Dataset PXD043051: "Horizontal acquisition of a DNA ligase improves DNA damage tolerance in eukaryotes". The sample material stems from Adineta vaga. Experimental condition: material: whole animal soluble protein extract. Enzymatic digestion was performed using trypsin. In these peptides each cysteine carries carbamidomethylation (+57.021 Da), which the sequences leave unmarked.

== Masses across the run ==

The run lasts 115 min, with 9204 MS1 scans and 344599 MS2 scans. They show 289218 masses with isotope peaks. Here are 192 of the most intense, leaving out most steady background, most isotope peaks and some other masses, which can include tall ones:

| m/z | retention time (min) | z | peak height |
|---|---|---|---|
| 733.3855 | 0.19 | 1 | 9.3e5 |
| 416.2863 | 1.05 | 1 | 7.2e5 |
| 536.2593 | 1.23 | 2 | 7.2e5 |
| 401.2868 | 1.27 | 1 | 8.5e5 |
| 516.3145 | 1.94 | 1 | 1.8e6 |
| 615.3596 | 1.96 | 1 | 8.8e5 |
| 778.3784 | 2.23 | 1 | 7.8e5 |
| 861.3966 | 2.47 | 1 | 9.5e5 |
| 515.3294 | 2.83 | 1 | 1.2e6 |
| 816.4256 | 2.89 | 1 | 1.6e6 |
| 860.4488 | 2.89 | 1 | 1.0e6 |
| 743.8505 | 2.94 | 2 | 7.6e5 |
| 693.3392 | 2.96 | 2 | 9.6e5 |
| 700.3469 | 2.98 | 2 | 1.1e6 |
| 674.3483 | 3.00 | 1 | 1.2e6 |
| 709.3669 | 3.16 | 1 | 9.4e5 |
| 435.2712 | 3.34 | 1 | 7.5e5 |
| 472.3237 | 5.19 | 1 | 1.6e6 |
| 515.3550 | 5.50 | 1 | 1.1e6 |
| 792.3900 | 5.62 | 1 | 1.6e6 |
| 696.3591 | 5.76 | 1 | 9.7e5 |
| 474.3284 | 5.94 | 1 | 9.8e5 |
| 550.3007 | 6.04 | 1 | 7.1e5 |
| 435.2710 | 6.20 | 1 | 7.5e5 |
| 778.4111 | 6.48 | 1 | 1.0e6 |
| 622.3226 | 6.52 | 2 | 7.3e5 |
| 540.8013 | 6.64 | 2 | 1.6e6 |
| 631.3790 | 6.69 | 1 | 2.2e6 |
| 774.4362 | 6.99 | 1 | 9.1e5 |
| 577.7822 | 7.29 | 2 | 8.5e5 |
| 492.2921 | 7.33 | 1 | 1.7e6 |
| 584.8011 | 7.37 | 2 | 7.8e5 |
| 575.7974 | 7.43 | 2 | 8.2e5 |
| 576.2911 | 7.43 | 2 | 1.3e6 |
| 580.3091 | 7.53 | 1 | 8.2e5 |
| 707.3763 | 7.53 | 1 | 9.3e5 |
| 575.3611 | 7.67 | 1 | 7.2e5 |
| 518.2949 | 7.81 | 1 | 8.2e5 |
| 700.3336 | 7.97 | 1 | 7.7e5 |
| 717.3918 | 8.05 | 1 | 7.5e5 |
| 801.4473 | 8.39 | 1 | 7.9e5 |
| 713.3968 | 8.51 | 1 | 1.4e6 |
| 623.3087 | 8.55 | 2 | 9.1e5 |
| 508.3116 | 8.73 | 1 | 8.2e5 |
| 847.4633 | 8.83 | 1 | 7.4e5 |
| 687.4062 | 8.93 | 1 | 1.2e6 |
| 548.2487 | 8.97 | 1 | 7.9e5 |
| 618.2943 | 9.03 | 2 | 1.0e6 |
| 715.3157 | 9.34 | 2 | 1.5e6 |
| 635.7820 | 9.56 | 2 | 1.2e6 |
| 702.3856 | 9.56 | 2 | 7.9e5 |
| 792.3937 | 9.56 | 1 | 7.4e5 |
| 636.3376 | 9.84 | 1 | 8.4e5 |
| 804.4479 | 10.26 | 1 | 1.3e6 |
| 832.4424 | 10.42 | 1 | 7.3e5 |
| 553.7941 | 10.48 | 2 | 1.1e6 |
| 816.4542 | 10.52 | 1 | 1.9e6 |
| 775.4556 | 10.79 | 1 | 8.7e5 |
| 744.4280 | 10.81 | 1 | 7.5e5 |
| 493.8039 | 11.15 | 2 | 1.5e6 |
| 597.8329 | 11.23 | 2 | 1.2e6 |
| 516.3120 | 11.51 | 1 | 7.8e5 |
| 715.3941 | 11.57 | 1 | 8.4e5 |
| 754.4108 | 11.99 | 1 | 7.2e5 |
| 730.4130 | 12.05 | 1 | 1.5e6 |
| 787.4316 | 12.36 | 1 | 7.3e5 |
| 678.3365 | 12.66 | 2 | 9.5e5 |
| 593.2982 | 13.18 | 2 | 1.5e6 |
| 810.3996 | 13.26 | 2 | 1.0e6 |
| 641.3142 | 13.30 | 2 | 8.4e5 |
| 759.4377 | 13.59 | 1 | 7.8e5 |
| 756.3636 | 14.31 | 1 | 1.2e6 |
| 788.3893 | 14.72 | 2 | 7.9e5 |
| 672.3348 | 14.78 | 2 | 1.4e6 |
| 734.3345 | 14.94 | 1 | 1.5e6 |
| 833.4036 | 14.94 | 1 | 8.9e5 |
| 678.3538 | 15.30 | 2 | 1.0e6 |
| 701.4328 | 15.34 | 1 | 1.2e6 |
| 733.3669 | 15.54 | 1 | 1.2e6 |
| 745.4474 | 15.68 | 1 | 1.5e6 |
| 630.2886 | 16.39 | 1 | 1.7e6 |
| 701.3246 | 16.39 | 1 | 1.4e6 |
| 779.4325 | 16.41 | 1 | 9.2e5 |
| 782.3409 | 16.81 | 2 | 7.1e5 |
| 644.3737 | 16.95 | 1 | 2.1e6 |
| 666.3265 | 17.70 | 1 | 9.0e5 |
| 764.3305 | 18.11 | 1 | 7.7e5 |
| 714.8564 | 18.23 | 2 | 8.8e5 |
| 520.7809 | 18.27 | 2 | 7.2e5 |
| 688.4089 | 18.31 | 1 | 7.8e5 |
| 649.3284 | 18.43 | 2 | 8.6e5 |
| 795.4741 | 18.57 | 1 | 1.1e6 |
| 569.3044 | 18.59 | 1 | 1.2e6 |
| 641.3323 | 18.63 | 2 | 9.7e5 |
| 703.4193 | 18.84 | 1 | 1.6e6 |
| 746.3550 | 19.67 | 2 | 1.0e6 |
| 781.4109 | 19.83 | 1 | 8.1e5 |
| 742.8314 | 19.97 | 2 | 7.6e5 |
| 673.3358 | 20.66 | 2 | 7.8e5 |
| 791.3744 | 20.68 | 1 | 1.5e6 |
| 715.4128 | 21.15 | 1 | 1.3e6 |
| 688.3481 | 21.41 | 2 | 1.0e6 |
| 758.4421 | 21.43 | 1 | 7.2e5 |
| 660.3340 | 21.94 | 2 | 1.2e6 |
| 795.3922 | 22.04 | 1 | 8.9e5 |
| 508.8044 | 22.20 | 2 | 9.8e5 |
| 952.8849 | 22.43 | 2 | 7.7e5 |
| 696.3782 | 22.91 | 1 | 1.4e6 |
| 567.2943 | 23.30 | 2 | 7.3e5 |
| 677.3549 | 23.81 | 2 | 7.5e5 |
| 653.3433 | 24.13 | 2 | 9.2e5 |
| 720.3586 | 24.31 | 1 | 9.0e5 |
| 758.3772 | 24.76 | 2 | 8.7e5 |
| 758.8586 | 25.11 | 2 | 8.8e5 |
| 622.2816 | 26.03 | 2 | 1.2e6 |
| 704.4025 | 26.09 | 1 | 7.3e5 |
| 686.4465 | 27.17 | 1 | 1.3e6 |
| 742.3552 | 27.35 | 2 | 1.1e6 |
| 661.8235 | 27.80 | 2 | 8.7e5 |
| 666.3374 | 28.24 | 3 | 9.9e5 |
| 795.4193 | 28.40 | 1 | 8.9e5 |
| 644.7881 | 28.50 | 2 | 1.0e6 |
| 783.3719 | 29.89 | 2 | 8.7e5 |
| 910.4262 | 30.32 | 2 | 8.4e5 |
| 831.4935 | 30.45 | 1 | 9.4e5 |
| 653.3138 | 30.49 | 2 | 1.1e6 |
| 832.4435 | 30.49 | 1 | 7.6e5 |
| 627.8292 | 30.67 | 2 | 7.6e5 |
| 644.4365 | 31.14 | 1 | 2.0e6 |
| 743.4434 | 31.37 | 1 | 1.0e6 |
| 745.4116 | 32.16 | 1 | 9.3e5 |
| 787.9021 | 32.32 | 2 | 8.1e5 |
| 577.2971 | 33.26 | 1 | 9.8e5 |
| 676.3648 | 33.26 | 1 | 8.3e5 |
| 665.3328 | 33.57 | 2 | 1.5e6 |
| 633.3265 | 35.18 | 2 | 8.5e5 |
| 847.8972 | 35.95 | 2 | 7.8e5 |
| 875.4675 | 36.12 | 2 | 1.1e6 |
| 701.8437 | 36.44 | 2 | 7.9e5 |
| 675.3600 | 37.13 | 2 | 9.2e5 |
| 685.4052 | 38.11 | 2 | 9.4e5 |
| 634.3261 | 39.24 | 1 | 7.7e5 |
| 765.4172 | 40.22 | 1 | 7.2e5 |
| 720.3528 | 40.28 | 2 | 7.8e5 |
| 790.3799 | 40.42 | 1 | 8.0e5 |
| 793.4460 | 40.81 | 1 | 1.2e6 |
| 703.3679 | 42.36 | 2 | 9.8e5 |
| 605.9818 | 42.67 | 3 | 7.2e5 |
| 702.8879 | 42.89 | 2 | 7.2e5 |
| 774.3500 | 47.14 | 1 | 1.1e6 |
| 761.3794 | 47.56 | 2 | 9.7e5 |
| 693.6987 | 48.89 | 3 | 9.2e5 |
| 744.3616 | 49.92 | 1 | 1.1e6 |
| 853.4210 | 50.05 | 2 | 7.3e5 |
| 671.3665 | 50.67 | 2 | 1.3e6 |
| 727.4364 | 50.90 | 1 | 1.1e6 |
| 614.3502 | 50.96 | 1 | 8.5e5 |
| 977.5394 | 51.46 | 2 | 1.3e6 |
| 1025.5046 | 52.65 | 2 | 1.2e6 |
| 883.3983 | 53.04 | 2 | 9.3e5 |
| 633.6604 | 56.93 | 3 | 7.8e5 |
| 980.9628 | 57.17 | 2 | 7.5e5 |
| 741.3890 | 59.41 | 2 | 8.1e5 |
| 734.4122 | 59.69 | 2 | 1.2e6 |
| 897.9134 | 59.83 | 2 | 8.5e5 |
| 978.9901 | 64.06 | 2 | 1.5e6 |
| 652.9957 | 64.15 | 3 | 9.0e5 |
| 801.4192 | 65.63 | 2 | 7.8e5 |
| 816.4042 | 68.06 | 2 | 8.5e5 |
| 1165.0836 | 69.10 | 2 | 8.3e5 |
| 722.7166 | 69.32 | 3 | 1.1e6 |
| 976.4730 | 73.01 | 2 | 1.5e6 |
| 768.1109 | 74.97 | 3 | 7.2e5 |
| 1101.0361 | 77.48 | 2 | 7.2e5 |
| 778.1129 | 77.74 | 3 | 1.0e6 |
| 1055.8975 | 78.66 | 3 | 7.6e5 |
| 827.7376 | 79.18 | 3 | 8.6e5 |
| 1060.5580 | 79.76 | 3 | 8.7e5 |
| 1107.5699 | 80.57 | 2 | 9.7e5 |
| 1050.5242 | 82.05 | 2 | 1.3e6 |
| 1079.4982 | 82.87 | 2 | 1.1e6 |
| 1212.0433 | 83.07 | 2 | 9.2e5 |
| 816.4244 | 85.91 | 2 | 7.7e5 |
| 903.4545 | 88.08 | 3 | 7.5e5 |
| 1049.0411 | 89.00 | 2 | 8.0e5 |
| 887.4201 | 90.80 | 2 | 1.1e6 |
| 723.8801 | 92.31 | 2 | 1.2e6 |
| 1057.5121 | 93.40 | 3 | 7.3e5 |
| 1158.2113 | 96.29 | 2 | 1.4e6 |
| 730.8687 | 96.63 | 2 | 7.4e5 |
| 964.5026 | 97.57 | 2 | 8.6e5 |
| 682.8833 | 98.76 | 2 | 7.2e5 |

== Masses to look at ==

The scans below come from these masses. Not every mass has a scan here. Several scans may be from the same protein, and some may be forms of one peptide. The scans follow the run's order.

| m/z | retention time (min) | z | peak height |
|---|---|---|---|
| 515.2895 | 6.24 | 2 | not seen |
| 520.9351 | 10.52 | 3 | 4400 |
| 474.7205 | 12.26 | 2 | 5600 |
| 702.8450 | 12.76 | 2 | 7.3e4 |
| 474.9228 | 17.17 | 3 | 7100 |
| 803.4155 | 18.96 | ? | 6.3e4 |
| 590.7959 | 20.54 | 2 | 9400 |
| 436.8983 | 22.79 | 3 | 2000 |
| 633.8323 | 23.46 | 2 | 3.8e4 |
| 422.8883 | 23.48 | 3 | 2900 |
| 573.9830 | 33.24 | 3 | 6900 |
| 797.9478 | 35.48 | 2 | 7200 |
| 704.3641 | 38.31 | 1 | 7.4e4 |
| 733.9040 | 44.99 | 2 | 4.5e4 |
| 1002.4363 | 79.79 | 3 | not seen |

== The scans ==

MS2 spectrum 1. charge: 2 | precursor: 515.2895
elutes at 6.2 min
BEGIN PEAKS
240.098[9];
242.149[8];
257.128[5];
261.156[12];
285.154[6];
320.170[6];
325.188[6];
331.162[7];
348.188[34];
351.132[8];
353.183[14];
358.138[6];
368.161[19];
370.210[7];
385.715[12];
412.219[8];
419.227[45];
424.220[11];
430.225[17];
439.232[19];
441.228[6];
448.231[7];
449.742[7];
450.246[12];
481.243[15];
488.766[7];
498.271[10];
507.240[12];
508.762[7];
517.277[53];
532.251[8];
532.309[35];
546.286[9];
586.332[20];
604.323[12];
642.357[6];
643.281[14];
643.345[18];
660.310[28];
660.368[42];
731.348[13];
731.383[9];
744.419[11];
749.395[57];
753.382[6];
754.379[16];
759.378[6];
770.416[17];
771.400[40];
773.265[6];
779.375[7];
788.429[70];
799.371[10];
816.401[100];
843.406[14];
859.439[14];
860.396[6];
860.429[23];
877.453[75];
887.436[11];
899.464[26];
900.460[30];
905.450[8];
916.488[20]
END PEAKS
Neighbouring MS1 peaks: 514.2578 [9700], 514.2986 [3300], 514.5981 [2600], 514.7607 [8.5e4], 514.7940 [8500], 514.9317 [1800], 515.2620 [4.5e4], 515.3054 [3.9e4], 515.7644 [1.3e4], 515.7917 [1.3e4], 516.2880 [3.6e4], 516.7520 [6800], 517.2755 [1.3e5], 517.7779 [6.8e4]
Ranked matches:
1) IQQQIASNK, probability 0.99
From: Prefoldin subunit 6 (EDS130_LOCUS5763, A0A815XY98, Adineta ricciae)
Identified fragments:
mz,ion
242.149,b2
261.156,y2
331.162,y3-NH3
348.188,y3
353.183,b3-NH3
370.210,b3
385.715,y7-H2O++
419.227,y4
449.742,y8-H2O++
481.243,b4-NH3
498.271,b4
532.309,y5
642.357,y6-H2O
643.345,y6-NH3
660.368,y6
770.416,y7-H2O
771.400,y7-NH3
788.429,y7
899.464,y8-NH3
916.488,y8

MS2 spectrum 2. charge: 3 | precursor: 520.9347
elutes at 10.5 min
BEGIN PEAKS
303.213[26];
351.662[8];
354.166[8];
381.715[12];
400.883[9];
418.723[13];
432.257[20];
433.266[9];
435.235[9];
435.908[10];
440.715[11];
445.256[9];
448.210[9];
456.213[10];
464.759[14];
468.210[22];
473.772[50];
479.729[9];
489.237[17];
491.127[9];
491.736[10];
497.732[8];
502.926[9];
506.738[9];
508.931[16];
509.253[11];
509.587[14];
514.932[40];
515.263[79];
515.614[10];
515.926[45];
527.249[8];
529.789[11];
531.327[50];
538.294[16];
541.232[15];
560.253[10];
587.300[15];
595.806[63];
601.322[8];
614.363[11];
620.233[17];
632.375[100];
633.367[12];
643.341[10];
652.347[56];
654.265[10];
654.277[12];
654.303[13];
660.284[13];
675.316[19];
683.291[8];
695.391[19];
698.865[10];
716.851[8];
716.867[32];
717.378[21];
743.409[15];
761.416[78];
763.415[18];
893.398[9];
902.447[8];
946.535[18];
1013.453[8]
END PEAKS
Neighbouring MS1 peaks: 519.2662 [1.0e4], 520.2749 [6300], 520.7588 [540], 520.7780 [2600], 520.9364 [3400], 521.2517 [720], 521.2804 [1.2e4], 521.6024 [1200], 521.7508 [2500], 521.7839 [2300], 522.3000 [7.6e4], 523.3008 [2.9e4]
Ranked matches:
1) QELS[Formyl]EGKETVEKR, probability 0.90
From: Prefoldin subunit 6 (EDS130_LOCUS5763, A0A815XY98, Adineta ricciae)
Identified fragments:
mz,ion
303.213,y2
354.166,b3-NH3
432.257,y3
435.235,y11+++
445.256,y7++
456.213,b8-H2O++
464.759,y8-H2O++
468.210,b4-H2O
473.772,y8++
506.738,b9-H2O++
514.932,precursor-H2O+++
515.263,precursor-NH3+++
531.327,y4
538.294,y9++
587.300,y10-NH3++
595.806,y10++
614.363,y5-H2O
632.375,y5
643.341,y11-H2O++
652.347,y11++
654.277,b6-H2O
716.867,y12++
743.409,y6-H2O
761.416,y6
946.535,y8
1013.453,b9-NH3

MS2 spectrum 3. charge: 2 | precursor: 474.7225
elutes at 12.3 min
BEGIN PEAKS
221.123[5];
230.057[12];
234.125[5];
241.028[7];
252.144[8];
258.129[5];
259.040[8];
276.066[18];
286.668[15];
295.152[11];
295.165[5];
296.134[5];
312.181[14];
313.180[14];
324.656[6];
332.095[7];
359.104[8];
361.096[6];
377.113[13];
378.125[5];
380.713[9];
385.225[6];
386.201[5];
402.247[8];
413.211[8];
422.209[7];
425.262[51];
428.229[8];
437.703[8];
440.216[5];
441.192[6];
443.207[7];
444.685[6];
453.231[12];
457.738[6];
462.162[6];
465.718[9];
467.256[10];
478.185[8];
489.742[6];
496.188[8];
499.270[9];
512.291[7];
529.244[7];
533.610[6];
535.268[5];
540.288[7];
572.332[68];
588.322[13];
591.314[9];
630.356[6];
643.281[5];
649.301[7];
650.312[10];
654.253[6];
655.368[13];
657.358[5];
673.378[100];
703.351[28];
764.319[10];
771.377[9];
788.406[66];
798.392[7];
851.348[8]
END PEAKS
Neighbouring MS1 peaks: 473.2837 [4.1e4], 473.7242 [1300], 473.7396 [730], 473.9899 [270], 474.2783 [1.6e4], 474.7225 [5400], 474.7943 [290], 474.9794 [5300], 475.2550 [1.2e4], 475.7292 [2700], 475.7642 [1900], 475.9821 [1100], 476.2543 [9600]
Ranked matches:
1) CDTFIHR, probability 0.99
From: Uncharacterized protein (EDS130_LOCUS23674, A0A814U5R3, Adineta ricciae)
Identified fragments:
mz,ion
276.066,b2
286.668,y4++
295.152,y2-NH3
312.181,y2
359.104,b3-H2O
377.113,b3
425.262,y3
465.718,precursor-H2O++
499.270,internal-TFIH
572.332,y4
655.368,y5-H2O
673.378,y5
771.377,y6-NH3
788.406,y6

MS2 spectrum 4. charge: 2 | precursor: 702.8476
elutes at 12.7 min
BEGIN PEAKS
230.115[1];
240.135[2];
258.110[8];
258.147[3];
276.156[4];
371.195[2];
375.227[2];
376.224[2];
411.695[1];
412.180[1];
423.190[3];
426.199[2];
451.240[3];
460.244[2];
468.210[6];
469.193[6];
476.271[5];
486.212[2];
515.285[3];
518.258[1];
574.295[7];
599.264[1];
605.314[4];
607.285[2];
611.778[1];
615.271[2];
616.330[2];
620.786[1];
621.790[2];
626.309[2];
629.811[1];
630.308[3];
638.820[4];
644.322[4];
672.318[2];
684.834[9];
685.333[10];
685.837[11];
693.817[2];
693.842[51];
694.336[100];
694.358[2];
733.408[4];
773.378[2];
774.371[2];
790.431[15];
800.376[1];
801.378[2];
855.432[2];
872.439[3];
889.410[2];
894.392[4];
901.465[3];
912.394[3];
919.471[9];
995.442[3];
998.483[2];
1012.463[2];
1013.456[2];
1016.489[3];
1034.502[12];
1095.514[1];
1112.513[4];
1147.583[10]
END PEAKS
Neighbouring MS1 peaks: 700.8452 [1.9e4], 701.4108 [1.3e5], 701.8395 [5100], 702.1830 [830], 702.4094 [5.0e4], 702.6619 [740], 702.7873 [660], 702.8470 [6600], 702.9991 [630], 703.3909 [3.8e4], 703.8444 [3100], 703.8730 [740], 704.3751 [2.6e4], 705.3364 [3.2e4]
Compared with scan 2, this peptide measures about 156.10 Da lighter. Moved by the same mass: scan 2's y3 to 276.156 (y2 here), y4 to 375.227 (y3 here), y5 to 476.271 (y4 here), y6 to 605.314 (y5 here), y8 to 790.431 (y7 here).
Ranked matches:
1) QELS[Formyl]EGKETVEK, probability 0.90
From: Prefoldin subunit 6 (EDS130_LOCUS5763, A0A815XY98, Adineta ricciae)
Identified fragments:
mz,ion
230.115,a2
258.110,b2
258.147,y2-H2O
276.156,y2
371.195,b3
375.227,y3
451.240,y8-H2O++
460.244,y8++
468.210,b4-H2O
469.193,b4-NH3
476.271,y4
486.212,b4
574.295,y10++
605.314,y5
615.271,b5
620.786,b11-H2O++
629.811,y11-H2O++
630.308,y11-NH3++
638.820,y11++
693.842,precursor-H2O++
694.336,precursor-NH3++
733.408,y6
790.431,y7
800.376,b7
901.465,y8-H2O
912.394,b8-NH3
919.471,y8
1012.463,b9-H2O
1013.456,b9-NH3
1016.489,y9-H2O
1034.502,y9
1112.513,b10-NH3
1147.583,y10

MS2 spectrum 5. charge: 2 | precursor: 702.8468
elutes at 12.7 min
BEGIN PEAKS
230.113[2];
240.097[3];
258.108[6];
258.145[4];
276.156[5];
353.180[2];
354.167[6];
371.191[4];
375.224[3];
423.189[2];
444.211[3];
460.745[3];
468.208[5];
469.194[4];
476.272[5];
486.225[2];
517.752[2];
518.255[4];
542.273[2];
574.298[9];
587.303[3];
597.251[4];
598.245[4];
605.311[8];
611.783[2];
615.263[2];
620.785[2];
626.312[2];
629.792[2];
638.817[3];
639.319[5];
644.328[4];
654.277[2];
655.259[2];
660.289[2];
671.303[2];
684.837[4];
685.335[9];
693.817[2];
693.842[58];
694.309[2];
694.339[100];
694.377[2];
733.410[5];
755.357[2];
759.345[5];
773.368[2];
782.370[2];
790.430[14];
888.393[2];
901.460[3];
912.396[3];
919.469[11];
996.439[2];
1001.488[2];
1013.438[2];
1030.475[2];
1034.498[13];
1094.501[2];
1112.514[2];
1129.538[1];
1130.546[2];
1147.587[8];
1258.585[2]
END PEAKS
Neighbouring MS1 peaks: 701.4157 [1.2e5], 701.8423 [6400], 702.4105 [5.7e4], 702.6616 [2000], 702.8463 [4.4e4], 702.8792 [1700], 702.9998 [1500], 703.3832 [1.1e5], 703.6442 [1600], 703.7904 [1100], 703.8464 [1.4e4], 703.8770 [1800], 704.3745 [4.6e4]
The same precursor as scan 4 and at about the same time. Shared peaks include scan 4's y5, y6, y7, y8, y9, y10, y10++ and y11++.
Ranked matches:
1) QELS[Formyl]EGKETVEK, probability 0.90
From: Prefoldin subunit 6 (EDS130_LOCUS5763, A0A815XY98, Adineta ricciae)
Identified fragments:
mz,ion
230.113,a2
240.097,b2-H2O
258.108,b2
258.145,y2-H2O
276.156,y2
353.180,b3-H2O
354.167,b3-NH3
371.191,b3
375.224,y3
444.211,internal-EGKE
468.208,b4-H2O
469.194,b4-NH3
476.272,y4
486.225,b4
517.752,y9++
574.298,y10++
587.303,y5-H2O
597.251,b5-H2O
605.311,y5
615.263,b5
620.785,b11-H2O++
629.792,b11++
638.817,y11++
654.277,b6-H2O
655.259,b6-NH3
693.842,precursor-H2O++
694.339,precursor-NH3++
733.410,y6
782.370,b7-H2O
790.430,y7
901.460,y8-H2O
912.396,b8-NH3
919.469,y8
1013.438,b9-NH3
1030.475,b9
1034.498,y9
1112.514,b10-NH3
1129.538,b10
1130.546,y10-NH3
1147.587,y10
1258.585,b11

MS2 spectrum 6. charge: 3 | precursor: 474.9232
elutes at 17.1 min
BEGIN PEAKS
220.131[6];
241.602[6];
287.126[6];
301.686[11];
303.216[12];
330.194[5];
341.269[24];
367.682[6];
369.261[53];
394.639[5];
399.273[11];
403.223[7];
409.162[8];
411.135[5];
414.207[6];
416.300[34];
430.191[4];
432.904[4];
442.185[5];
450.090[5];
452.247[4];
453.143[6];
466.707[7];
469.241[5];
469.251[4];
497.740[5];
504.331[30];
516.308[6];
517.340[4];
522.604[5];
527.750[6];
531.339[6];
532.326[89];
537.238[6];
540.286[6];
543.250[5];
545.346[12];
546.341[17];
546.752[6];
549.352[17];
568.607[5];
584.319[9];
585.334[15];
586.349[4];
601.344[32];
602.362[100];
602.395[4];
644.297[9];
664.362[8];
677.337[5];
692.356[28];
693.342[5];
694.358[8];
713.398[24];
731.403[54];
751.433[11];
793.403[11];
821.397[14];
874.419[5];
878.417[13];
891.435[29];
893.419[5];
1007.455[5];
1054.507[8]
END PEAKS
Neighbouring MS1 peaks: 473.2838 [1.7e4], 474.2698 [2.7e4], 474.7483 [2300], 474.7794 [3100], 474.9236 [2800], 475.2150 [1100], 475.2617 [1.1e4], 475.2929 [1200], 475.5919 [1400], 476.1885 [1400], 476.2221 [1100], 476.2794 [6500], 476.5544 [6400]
Ranked matches:
1) RLVYCEGELKR, probability 0.99
From: Prefoldin subunit 6 (EDS130_LOCUS5763, A0A815XY98, Adineta ricciae)
Identified fragments:
mz,ion
301.686,y5++
303.216,y2
341.269,a3
369.261,b3
399.273,y3-NH3
416.300,y3
453.143,internal-YCE
469.251,precursor-NH3+++
504.331,a4
527.750,y8++
532.326,b4
545.346,y4
585.334,y5-NH3
602.362,y5
664.362,a5
692.356,b5
713.398,y6-H2O
731.403,y6
793.403,a6
821.397,b6
874.419,y7-NH3
878.417,b7
891.435,y7
1007.455,b8
1054.507,y8

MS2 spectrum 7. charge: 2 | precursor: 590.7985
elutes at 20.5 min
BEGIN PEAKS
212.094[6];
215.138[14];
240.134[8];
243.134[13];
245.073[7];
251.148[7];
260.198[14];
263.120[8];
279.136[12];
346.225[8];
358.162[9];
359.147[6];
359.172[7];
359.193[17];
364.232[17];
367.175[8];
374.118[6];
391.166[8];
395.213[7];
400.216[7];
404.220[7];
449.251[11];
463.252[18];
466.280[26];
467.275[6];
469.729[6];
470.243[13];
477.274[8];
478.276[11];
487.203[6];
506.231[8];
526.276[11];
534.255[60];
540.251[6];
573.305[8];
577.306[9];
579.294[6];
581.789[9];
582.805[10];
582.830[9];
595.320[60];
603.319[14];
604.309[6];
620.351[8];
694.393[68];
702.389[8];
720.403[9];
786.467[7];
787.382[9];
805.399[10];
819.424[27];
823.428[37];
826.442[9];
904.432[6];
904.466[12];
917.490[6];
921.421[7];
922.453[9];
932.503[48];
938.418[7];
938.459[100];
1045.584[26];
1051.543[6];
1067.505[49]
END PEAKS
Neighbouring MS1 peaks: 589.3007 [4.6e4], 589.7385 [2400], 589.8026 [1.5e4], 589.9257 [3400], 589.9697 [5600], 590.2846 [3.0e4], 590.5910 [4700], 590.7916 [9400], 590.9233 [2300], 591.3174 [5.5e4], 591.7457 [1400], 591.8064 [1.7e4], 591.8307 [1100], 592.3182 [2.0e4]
Ranked matches:
1) LEDEVEKYR, probability 0.95
From: Prefoldin subunit 6 (EDS130_LOCUS5763, A0A815XY98, Adineta ricciae)
Identified fragments:
mz,ion
215.138,a2
243.134,b2
358.162,b3
374.118,internal-EDE
449.251,y3-NH3
466.280,y3
469.729,y7++
487.203,b4
534.255,y8++
577.306,y4-H2O
581.789,precursor-H2O++
595.320,y4
694.393,y5
823.428,y6
921.421,y7-NH3
938.459,y7
1067.505,y8

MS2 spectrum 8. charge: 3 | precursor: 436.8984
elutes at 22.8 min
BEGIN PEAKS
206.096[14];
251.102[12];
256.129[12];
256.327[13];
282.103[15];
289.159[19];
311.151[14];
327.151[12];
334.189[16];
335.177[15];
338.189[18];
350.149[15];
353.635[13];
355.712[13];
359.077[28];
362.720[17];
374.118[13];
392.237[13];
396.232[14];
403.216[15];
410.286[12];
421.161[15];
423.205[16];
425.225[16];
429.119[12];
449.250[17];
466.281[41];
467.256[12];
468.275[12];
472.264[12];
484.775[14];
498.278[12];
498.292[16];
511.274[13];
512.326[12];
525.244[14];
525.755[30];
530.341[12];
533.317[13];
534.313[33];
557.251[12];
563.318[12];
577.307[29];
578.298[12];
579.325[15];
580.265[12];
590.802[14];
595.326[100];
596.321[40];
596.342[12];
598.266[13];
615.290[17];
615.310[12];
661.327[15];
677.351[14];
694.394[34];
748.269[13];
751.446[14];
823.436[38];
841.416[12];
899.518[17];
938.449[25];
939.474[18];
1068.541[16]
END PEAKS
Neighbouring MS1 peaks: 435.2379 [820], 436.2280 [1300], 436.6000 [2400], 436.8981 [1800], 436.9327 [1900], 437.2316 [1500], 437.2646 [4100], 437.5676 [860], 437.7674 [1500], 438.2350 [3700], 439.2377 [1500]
Against scan 7, the neutral mass is about 128.09 Da heavier. The peaks in common include that scan's y3, y4, y5 and y6.
Ranked matches:
1) KLEDEVEKYR, probability 0.99
From: Prefoldin subunit 6 (EDS130_LOCUS5763, A0A815XY98, Adineta ricciae)
Identified fragments:
mz,ion
289.159,y4-H2O++
338.189,y2
403.216,y6-H2O++
449.250,y3-NH3
466.281,y3
577.307,y4-H2O
578.298,y4-NH3
590.802,y9++
595.326,y4
615.310,b5
694.394,y5
823.436,y6

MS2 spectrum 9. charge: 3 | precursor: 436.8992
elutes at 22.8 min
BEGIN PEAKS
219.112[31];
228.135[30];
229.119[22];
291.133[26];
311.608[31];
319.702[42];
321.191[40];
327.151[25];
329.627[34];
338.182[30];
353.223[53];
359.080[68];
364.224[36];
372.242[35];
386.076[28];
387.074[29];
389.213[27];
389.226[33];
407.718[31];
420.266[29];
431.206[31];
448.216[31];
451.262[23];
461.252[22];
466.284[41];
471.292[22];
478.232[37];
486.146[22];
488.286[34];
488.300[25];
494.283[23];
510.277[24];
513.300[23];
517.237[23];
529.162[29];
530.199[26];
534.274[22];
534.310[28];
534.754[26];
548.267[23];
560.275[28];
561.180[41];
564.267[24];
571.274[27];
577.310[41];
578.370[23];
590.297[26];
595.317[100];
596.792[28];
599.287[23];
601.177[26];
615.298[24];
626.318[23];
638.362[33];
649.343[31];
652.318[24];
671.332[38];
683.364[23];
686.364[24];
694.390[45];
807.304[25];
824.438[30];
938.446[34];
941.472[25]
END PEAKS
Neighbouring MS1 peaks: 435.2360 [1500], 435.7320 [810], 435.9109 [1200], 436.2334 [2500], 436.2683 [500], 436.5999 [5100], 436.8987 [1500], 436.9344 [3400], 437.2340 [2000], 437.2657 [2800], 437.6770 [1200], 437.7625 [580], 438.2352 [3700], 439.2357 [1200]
Same precursor as scan 8 and at about the same time. Shared peaks include scan 8's b5, y2, y3, y4 and y5.
Ranked matches:
1) KLEDEVEKYR, probability 0.98
From: Prefoldin subunit 6 (EDS130_LOCUS5763, A0A815XY98, Adineta ricciae)
Identified fragments:
mz,ion
338.182,y2
353.223,b3-H2O
466.284,y3
577.310,y4-H2O
595.317,y4
615.298,b5
694.390,y5
938.446,y7

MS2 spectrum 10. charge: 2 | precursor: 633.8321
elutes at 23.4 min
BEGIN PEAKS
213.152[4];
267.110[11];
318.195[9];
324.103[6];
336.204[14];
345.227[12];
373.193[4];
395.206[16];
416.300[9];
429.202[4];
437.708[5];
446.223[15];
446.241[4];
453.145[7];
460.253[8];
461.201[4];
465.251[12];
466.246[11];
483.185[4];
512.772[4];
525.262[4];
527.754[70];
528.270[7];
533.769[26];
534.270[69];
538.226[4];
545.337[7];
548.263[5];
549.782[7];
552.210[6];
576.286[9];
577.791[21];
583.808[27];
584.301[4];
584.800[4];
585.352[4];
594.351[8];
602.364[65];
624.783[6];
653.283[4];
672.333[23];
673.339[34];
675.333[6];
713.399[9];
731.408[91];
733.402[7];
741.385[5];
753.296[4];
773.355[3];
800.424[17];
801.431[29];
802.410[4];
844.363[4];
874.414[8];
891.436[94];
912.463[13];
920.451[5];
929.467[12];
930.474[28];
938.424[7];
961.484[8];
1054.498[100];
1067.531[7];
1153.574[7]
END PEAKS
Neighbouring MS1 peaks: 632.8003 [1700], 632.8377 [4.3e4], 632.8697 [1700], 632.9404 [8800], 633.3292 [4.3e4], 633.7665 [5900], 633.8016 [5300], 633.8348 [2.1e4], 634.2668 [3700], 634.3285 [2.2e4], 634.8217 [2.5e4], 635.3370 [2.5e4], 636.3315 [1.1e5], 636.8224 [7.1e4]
Compared with scan 6, this peptide measures about 156.10 Da lighter. Shared peaks include that scan's y3, y4, y5, y6, y7, y8 and y8++.
Ranked matches:
1) LVYCEGELKR, probability 0.99
From: Prefoldin subunit 6 (EDS130_LOCUS5763, A0A815XY98, Adineta ricciae)
Identified fragments:
mz,ion
324.103,internal-YC
416.300,y3
429.202,internal-EGEL
437.708,y7-NH3++
446.223,y7++
453.145,internal-YCE
527.754,y8++
545.337,y4
552.210,internal-VYCE
602.364,y5
713.399,y6-H2O
731.408,y6
874.414,y7-NH3
891.436,y7
1054.498,y8
1153.574,y9

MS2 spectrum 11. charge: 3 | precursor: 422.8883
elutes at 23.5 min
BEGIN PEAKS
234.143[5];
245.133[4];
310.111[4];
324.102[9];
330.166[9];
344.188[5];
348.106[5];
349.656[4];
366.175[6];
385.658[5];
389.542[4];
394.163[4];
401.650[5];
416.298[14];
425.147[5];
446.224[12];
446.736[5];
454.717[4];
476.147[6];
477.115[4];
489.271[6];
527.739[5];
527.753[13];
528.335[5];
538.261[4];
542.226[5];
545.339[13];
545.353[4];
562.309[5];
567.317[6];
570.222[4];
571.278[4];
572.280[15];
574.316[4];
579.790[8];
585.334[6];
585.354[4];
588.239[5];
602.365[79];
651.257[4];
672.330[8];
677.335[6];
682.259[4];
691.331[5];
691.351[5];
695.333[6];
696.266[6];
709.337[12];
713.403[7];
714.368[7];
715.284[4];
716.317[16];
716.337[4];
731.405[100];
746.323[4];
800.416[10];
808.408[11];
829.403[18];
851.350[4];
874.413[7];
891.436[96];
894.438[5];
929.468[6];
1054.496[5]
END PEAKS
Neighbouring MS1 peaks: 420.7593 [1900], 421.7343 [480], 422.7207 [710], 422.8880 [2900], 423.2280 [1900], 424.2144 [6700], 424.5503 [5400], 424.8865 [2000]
Same neutral mass as scan 10, at another charge and at about the same time. The peaks in common include that scan's y3, y4, y5, y6, y7, y7++, y8 and y8++.
Ranked matches:
1) LVYCEGELKR, probability 0.99
From: Prefoldin subunit 6 (EDS130_LOCUS5763, A0A815XY98, Adineta ricciae)
Identified fragments:
mz,ion
324.102,internal-YC
416.298,y3
446.224,y7++
476.147,internal-CEGE
527.753,y8++
538.261,b9-NH3++
545.339,y4
585.334,y5-NH3
602.365,y5
713.403,y6-H2O
714.368,y6-NH3
731.405,y6
851.350,b7
874.413,y7-NH3
891.436,y7
1054.496,y8

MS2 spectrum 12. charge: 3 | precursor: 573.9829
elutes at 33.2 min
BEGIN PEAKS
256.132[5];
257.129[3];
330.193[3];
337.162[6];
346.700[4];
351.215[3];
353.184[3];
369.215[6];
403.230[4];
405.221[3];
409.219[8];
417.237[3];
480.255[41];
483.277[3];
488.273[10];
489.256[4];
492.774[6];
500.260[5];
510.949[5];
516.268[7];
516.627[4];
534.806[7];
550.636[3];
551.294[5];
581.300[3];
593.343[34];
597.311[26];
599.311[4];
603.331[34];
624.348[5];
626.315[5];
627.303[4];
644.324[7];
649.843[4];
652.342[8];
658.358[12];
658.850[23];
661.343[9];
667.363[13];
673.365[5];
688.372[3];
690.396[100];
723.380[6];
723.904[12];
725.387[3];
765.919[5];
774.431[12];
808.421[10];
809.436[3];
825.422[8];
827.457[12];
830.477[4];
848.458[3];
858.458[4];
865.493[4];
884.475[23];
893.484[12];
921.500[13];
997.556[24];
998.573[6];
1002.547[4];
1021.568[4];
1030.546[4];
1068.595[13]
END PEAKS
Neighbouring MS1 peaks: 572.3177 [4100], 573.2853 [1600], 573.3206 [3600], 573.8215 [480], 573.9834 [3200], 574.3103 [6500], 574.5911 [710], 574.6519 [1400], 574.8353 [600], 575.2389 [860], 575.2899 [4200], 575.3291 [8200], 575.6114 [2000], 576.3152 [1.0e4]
Ranked matches:
1) ATTIQHALGHPLAYAR, probability 0.99
From: Uncharacterized protein (EDS130_LOCUS13556, A0A814E2Z2, Adineta ricciae)
Identified fragments:
mz,ion
256.132,b3-H2O
337.162,internal-QHA
353.184,b7-H2O++
369.215,b4-H2O
409.219,y3
480.255,y4
534.806,y10++
593.343,y5
603.331,y11++
624.348,a6
652.342,b6
658.850,y12-NH3++
667.363,y12++
673.365,y6-NH3
690.396,y6
723.380,b7
723.904,y13++
765.919,y14-NH3++
774.431,y14++
827.457,y7
865.493,a9
884.475,y8
893.484,b9
997.556,y9
1002.547,a10
1030.546,b10
1068.595,y10

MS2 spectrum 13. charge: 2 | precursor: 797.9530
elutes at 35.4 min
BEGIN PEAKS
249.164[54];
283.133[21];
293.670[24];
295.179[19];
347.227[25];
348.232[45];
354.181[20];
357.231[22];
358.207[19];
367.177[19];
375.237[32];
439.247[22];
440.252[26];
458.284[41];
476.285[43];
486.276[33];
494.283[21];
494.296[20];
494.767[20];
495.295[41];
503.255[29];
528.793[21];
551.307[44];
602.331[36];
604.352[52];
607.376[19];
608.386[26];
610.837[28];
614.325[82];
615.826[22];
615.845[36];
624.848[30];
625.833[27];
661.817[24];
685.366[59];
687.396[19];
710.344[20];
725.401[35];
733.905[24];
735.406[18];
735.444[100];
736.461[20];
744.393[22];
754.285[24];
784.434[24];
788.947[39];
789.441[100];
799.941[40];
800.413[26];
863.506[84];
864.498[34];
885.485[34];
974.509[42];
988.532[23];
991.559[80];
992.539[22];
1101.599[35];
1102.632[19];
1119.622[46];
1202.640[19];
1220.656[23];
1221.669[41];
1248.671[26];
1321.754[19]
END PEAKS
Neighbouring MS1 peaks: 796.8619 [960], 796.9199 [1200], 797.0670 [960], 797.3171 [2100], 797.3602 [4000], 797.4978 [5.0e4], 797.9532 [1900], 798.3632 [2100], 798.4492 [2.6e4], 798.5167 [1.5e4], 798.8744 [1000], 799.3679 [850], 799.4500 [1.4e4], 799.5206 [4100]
Ranked matches:
1) KFVTQQQQLFVTK, probability 0.99
From: Prefoldin subunit 6 (EDS130_LOCUS5763, A0A815XY98, Adineta ricciae)
Identified fragments:
mz,ion
347.227,y3
357.231,b3-H2O
358.207,b3-NH3
375.237,b3
458.284,b4-H2O
476.285,b4
494.296,y4
494.767,b8++
551.307,b9++
602.331,y10-NH3++
604.352,b5
607.376,y5
610.837,y10++
615.826,b10-H2O++
624.848,b10++
725.401,y12-NH3++
733.905,y12++
735.444,y6
788.947,precursor-H2O++
789.441,precursor-NH3++
863.506,y7
988.532,b8
991.559,y8
1101.599,b9
1119.622,y9
1202.640,y10-H2O
1220.656,y10
1248.671,b10

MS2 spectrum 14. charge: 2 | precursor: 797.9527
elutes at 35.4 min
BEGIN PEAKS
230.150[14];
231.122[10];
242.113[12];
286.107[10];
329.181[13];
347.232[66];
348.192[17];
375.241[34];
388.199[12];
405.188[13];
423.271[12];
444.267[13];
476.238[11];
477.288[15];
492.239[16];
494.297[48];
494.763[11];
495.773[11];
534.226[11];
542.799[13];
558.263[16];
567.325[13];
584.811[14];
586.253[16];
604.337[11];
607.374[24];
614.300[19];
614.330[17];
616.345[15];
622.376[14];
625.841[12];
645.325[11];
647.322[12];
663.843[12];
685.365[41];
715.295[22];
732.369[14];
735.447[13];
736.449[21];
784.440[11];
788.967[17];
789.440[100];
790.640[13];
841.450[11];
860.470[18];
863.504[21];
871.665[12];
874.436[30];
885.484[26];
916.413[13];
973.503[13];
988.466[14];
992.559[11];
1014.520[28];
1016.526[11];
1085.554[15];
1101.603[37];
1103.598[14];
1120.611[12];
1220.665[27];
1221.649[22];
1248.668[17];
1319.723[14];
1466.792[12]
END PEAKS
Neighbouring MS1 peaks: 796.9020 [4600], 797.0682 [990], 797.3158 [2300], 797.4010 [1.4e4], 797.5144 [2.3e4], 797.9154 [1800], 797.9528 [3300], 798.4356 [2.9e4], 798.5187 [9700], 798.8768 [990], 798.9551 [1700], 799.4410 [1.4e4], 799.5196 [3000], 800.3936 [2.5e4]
The same precursor as scan 13 and at about the same time. Recurring here: scan 13's b9, b10, y3, y4, y5, y6, y7 and y10.
Ranked matches:
1) KFVTQQQQLFVTK, probability 0.99
From: Prefoldin subunit 6 (EDS130_LOCUS5763, A0A815XY98, Adineta ricciae)
Identified fragments:
mz,ion
230.150,y2-H2O
329.181,internal-VTQ
347.232,y3
348.192,internal-FVT
375.241,b3
494.297,y4
494.763,b8++
542.799,b9-NH3++
604.337,b5
607.374,y5
735.447,y6
789.440,precursor-NH3++
860.470,b7
863.504,y7
1101.603,b9
1220.665,y10
1248.668,b10
1319.723,y11
1466.792,y12

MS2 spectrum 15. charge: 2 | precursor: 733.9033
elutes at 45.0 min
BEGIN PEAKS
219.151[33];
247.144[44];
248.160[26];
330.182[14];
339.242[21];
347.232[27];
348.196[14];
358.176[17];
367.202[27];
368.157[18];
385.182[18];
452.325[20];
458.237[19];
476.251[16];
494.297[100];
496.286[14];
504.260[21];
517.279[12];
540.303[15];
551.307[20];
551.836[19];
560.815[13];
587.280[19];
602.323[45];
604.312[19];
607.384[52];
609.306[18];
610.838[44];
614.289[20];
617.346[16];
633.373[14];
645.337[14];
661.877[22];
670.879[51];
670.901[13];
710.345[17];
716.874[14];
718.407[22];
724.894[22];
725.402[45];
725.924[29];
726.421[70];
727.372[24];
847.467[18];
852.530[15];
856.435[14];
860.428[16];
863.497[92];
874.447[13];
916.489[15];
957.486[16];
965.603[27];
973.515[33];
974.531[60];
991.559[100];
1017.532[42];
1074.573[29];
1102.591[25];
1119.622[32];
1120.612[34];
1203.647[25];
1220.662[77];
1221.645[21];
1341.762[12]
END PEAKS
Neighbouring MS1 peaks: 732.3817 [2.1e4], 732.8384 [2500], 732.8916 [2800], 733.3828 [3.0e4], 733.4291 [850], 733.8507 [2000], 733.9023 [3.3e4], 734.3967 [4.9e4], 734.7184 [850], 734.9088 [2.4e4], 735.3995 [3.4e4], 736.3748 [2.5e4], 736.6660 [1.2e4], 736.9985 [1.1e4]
Compared with scan 14, this peptide measures about 128.10 Da lighter. Shared peaks include that scan's y3, y4, y5, y7 and y10. Shifted by that mass: that scan's b3 to 247.144 (b2 here), b9 to 973.515 (b8 here).
Ranked matches:
1) FVTQQQQLFVTK, probability 0.99
From: Prefoldin subunit 6 (EDS130_LOCUS5763, A0A815XY98, Adineta ricciae)
Identified fragments:
mz,ion
219.151,a2
247.144,b2
248.160,y2
330.182,b3-H2O
347.232,y3
348.196,b3
358.176,internal-TQQ
385.182,internal-QQQ
458.237,b4-H2O
476.251,b4
494.297,y4
496.286,y8++
517.279,internal-QQLF
551.307,y9-H2O++
587.280,b5-NH3
602.323,y10-NH3++
604.312,b5
607.384,y5
610.838,y10++
718.407,y6-NH3
724.894,precursor-H2O++
725.402,precursor-NH3++
860.428,b7
863.497,y7
973.515,b8
974.531,y8-NH3
991.559,y8
1102.591,y9-NH3
1119.622,y9
1203.647,y10-NH3
1220.662,y10

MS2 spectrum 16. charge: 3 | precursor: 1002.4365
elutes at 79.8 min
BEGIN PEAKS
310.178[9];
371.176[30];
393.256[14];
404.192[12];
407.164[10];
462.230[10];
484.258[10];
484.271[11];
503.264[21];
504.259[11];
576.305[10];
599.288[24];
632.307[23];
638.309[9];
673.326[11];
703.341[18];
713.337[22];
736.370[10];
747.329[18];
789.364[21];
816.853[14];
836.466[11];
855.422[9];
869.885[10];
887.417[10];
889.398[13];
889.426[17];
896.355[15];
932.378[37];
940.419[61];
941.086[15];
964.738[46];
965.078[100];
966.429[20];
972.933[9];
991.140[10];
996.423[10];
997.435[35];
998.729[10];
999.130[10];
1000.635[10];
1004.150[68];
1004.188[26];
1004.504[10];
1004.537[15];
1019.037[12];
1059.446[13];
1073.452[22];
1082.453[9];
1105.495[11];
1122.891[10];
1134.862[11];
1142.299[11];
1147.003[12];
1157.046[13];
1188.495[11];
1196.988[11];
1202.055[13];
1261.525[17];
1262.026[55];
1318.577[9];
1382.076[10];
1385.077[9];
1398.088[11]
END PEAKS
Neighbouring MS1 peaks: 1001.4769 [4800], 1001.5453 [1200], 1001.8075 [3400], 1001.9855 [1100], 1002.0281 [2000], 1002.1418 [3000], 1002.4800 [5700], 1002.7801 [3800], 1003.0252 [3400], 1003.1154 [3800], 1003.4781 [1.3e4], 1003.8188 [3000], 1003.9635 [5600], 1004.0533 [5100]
Ranked matches: unknown

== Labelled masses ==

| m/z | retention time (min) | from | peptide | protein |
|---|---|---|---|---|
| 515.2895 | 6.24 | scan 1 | IQQQIASNK | Prefoldin subunit 6 (A0A815XY98) |
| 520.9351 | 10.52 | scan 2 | QELS[Formyl]EGKETVEKR | Prefoldin subunit 6 (A0A815XY98) |
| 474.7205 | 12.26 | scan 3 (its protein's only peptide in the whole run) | CDTFIHR | Uncharacterized protein (A0A814U5R3) (rests on one peptide) |
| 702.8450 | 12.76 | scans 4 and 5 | QELS[Formyl]EGKETVEK | Prefoldin subunit 6 (A0A815XY98) |
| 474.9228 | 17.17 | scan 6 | RLVYCEGELKR | Prefoldin subunit 6 (A0A815XY98) |
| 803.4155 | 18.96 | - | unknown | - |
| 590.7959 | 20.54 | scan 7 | LEDEVEKYR | Prefoldin subunit 6 (A0A815XY98) |
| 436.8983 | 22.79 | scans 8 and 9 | KLEDEVEKYR | Prefoldin subunit 6 (A0A815XY98) |
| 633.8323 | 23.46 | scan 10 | LVYCEGELKR | Prefoldin subunit 6 (A0A815XY98) |
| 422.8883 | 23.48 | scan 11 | LVYCEGELKR | Prefoldin subunit 6 (A0A815XY98) |
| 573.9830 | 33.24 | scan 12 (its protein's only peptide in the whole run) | ATTIQHALGHPLAYAR | Uncharacterized protein (A0A814E2Z2) (rests on one peptide) |
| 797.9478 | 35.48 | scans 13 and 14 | KFVTQQQQLFVTK | Prefoldin subunit 6 (A0A815XY98) |
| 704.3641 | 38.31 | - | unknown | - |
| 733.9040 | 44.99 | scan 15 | FVTQQQQLFVTK | Prefoldin subunit 6 (A0A815XY98) |
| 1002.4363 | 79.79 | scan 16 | unknown | - |

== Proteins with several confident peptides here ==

- Scans 1, 2, 4, 5, 6, 7, 8, 9, 10, 11, 13, 14 and 15: 9 peptides of Prefoldin subunit 6 (EDS130_LOCUS5763, A0A815XY98, Adineta ricciae). These scans cover residues 8-17, 25-37, 67-89 and 111-119 of its 119 residues.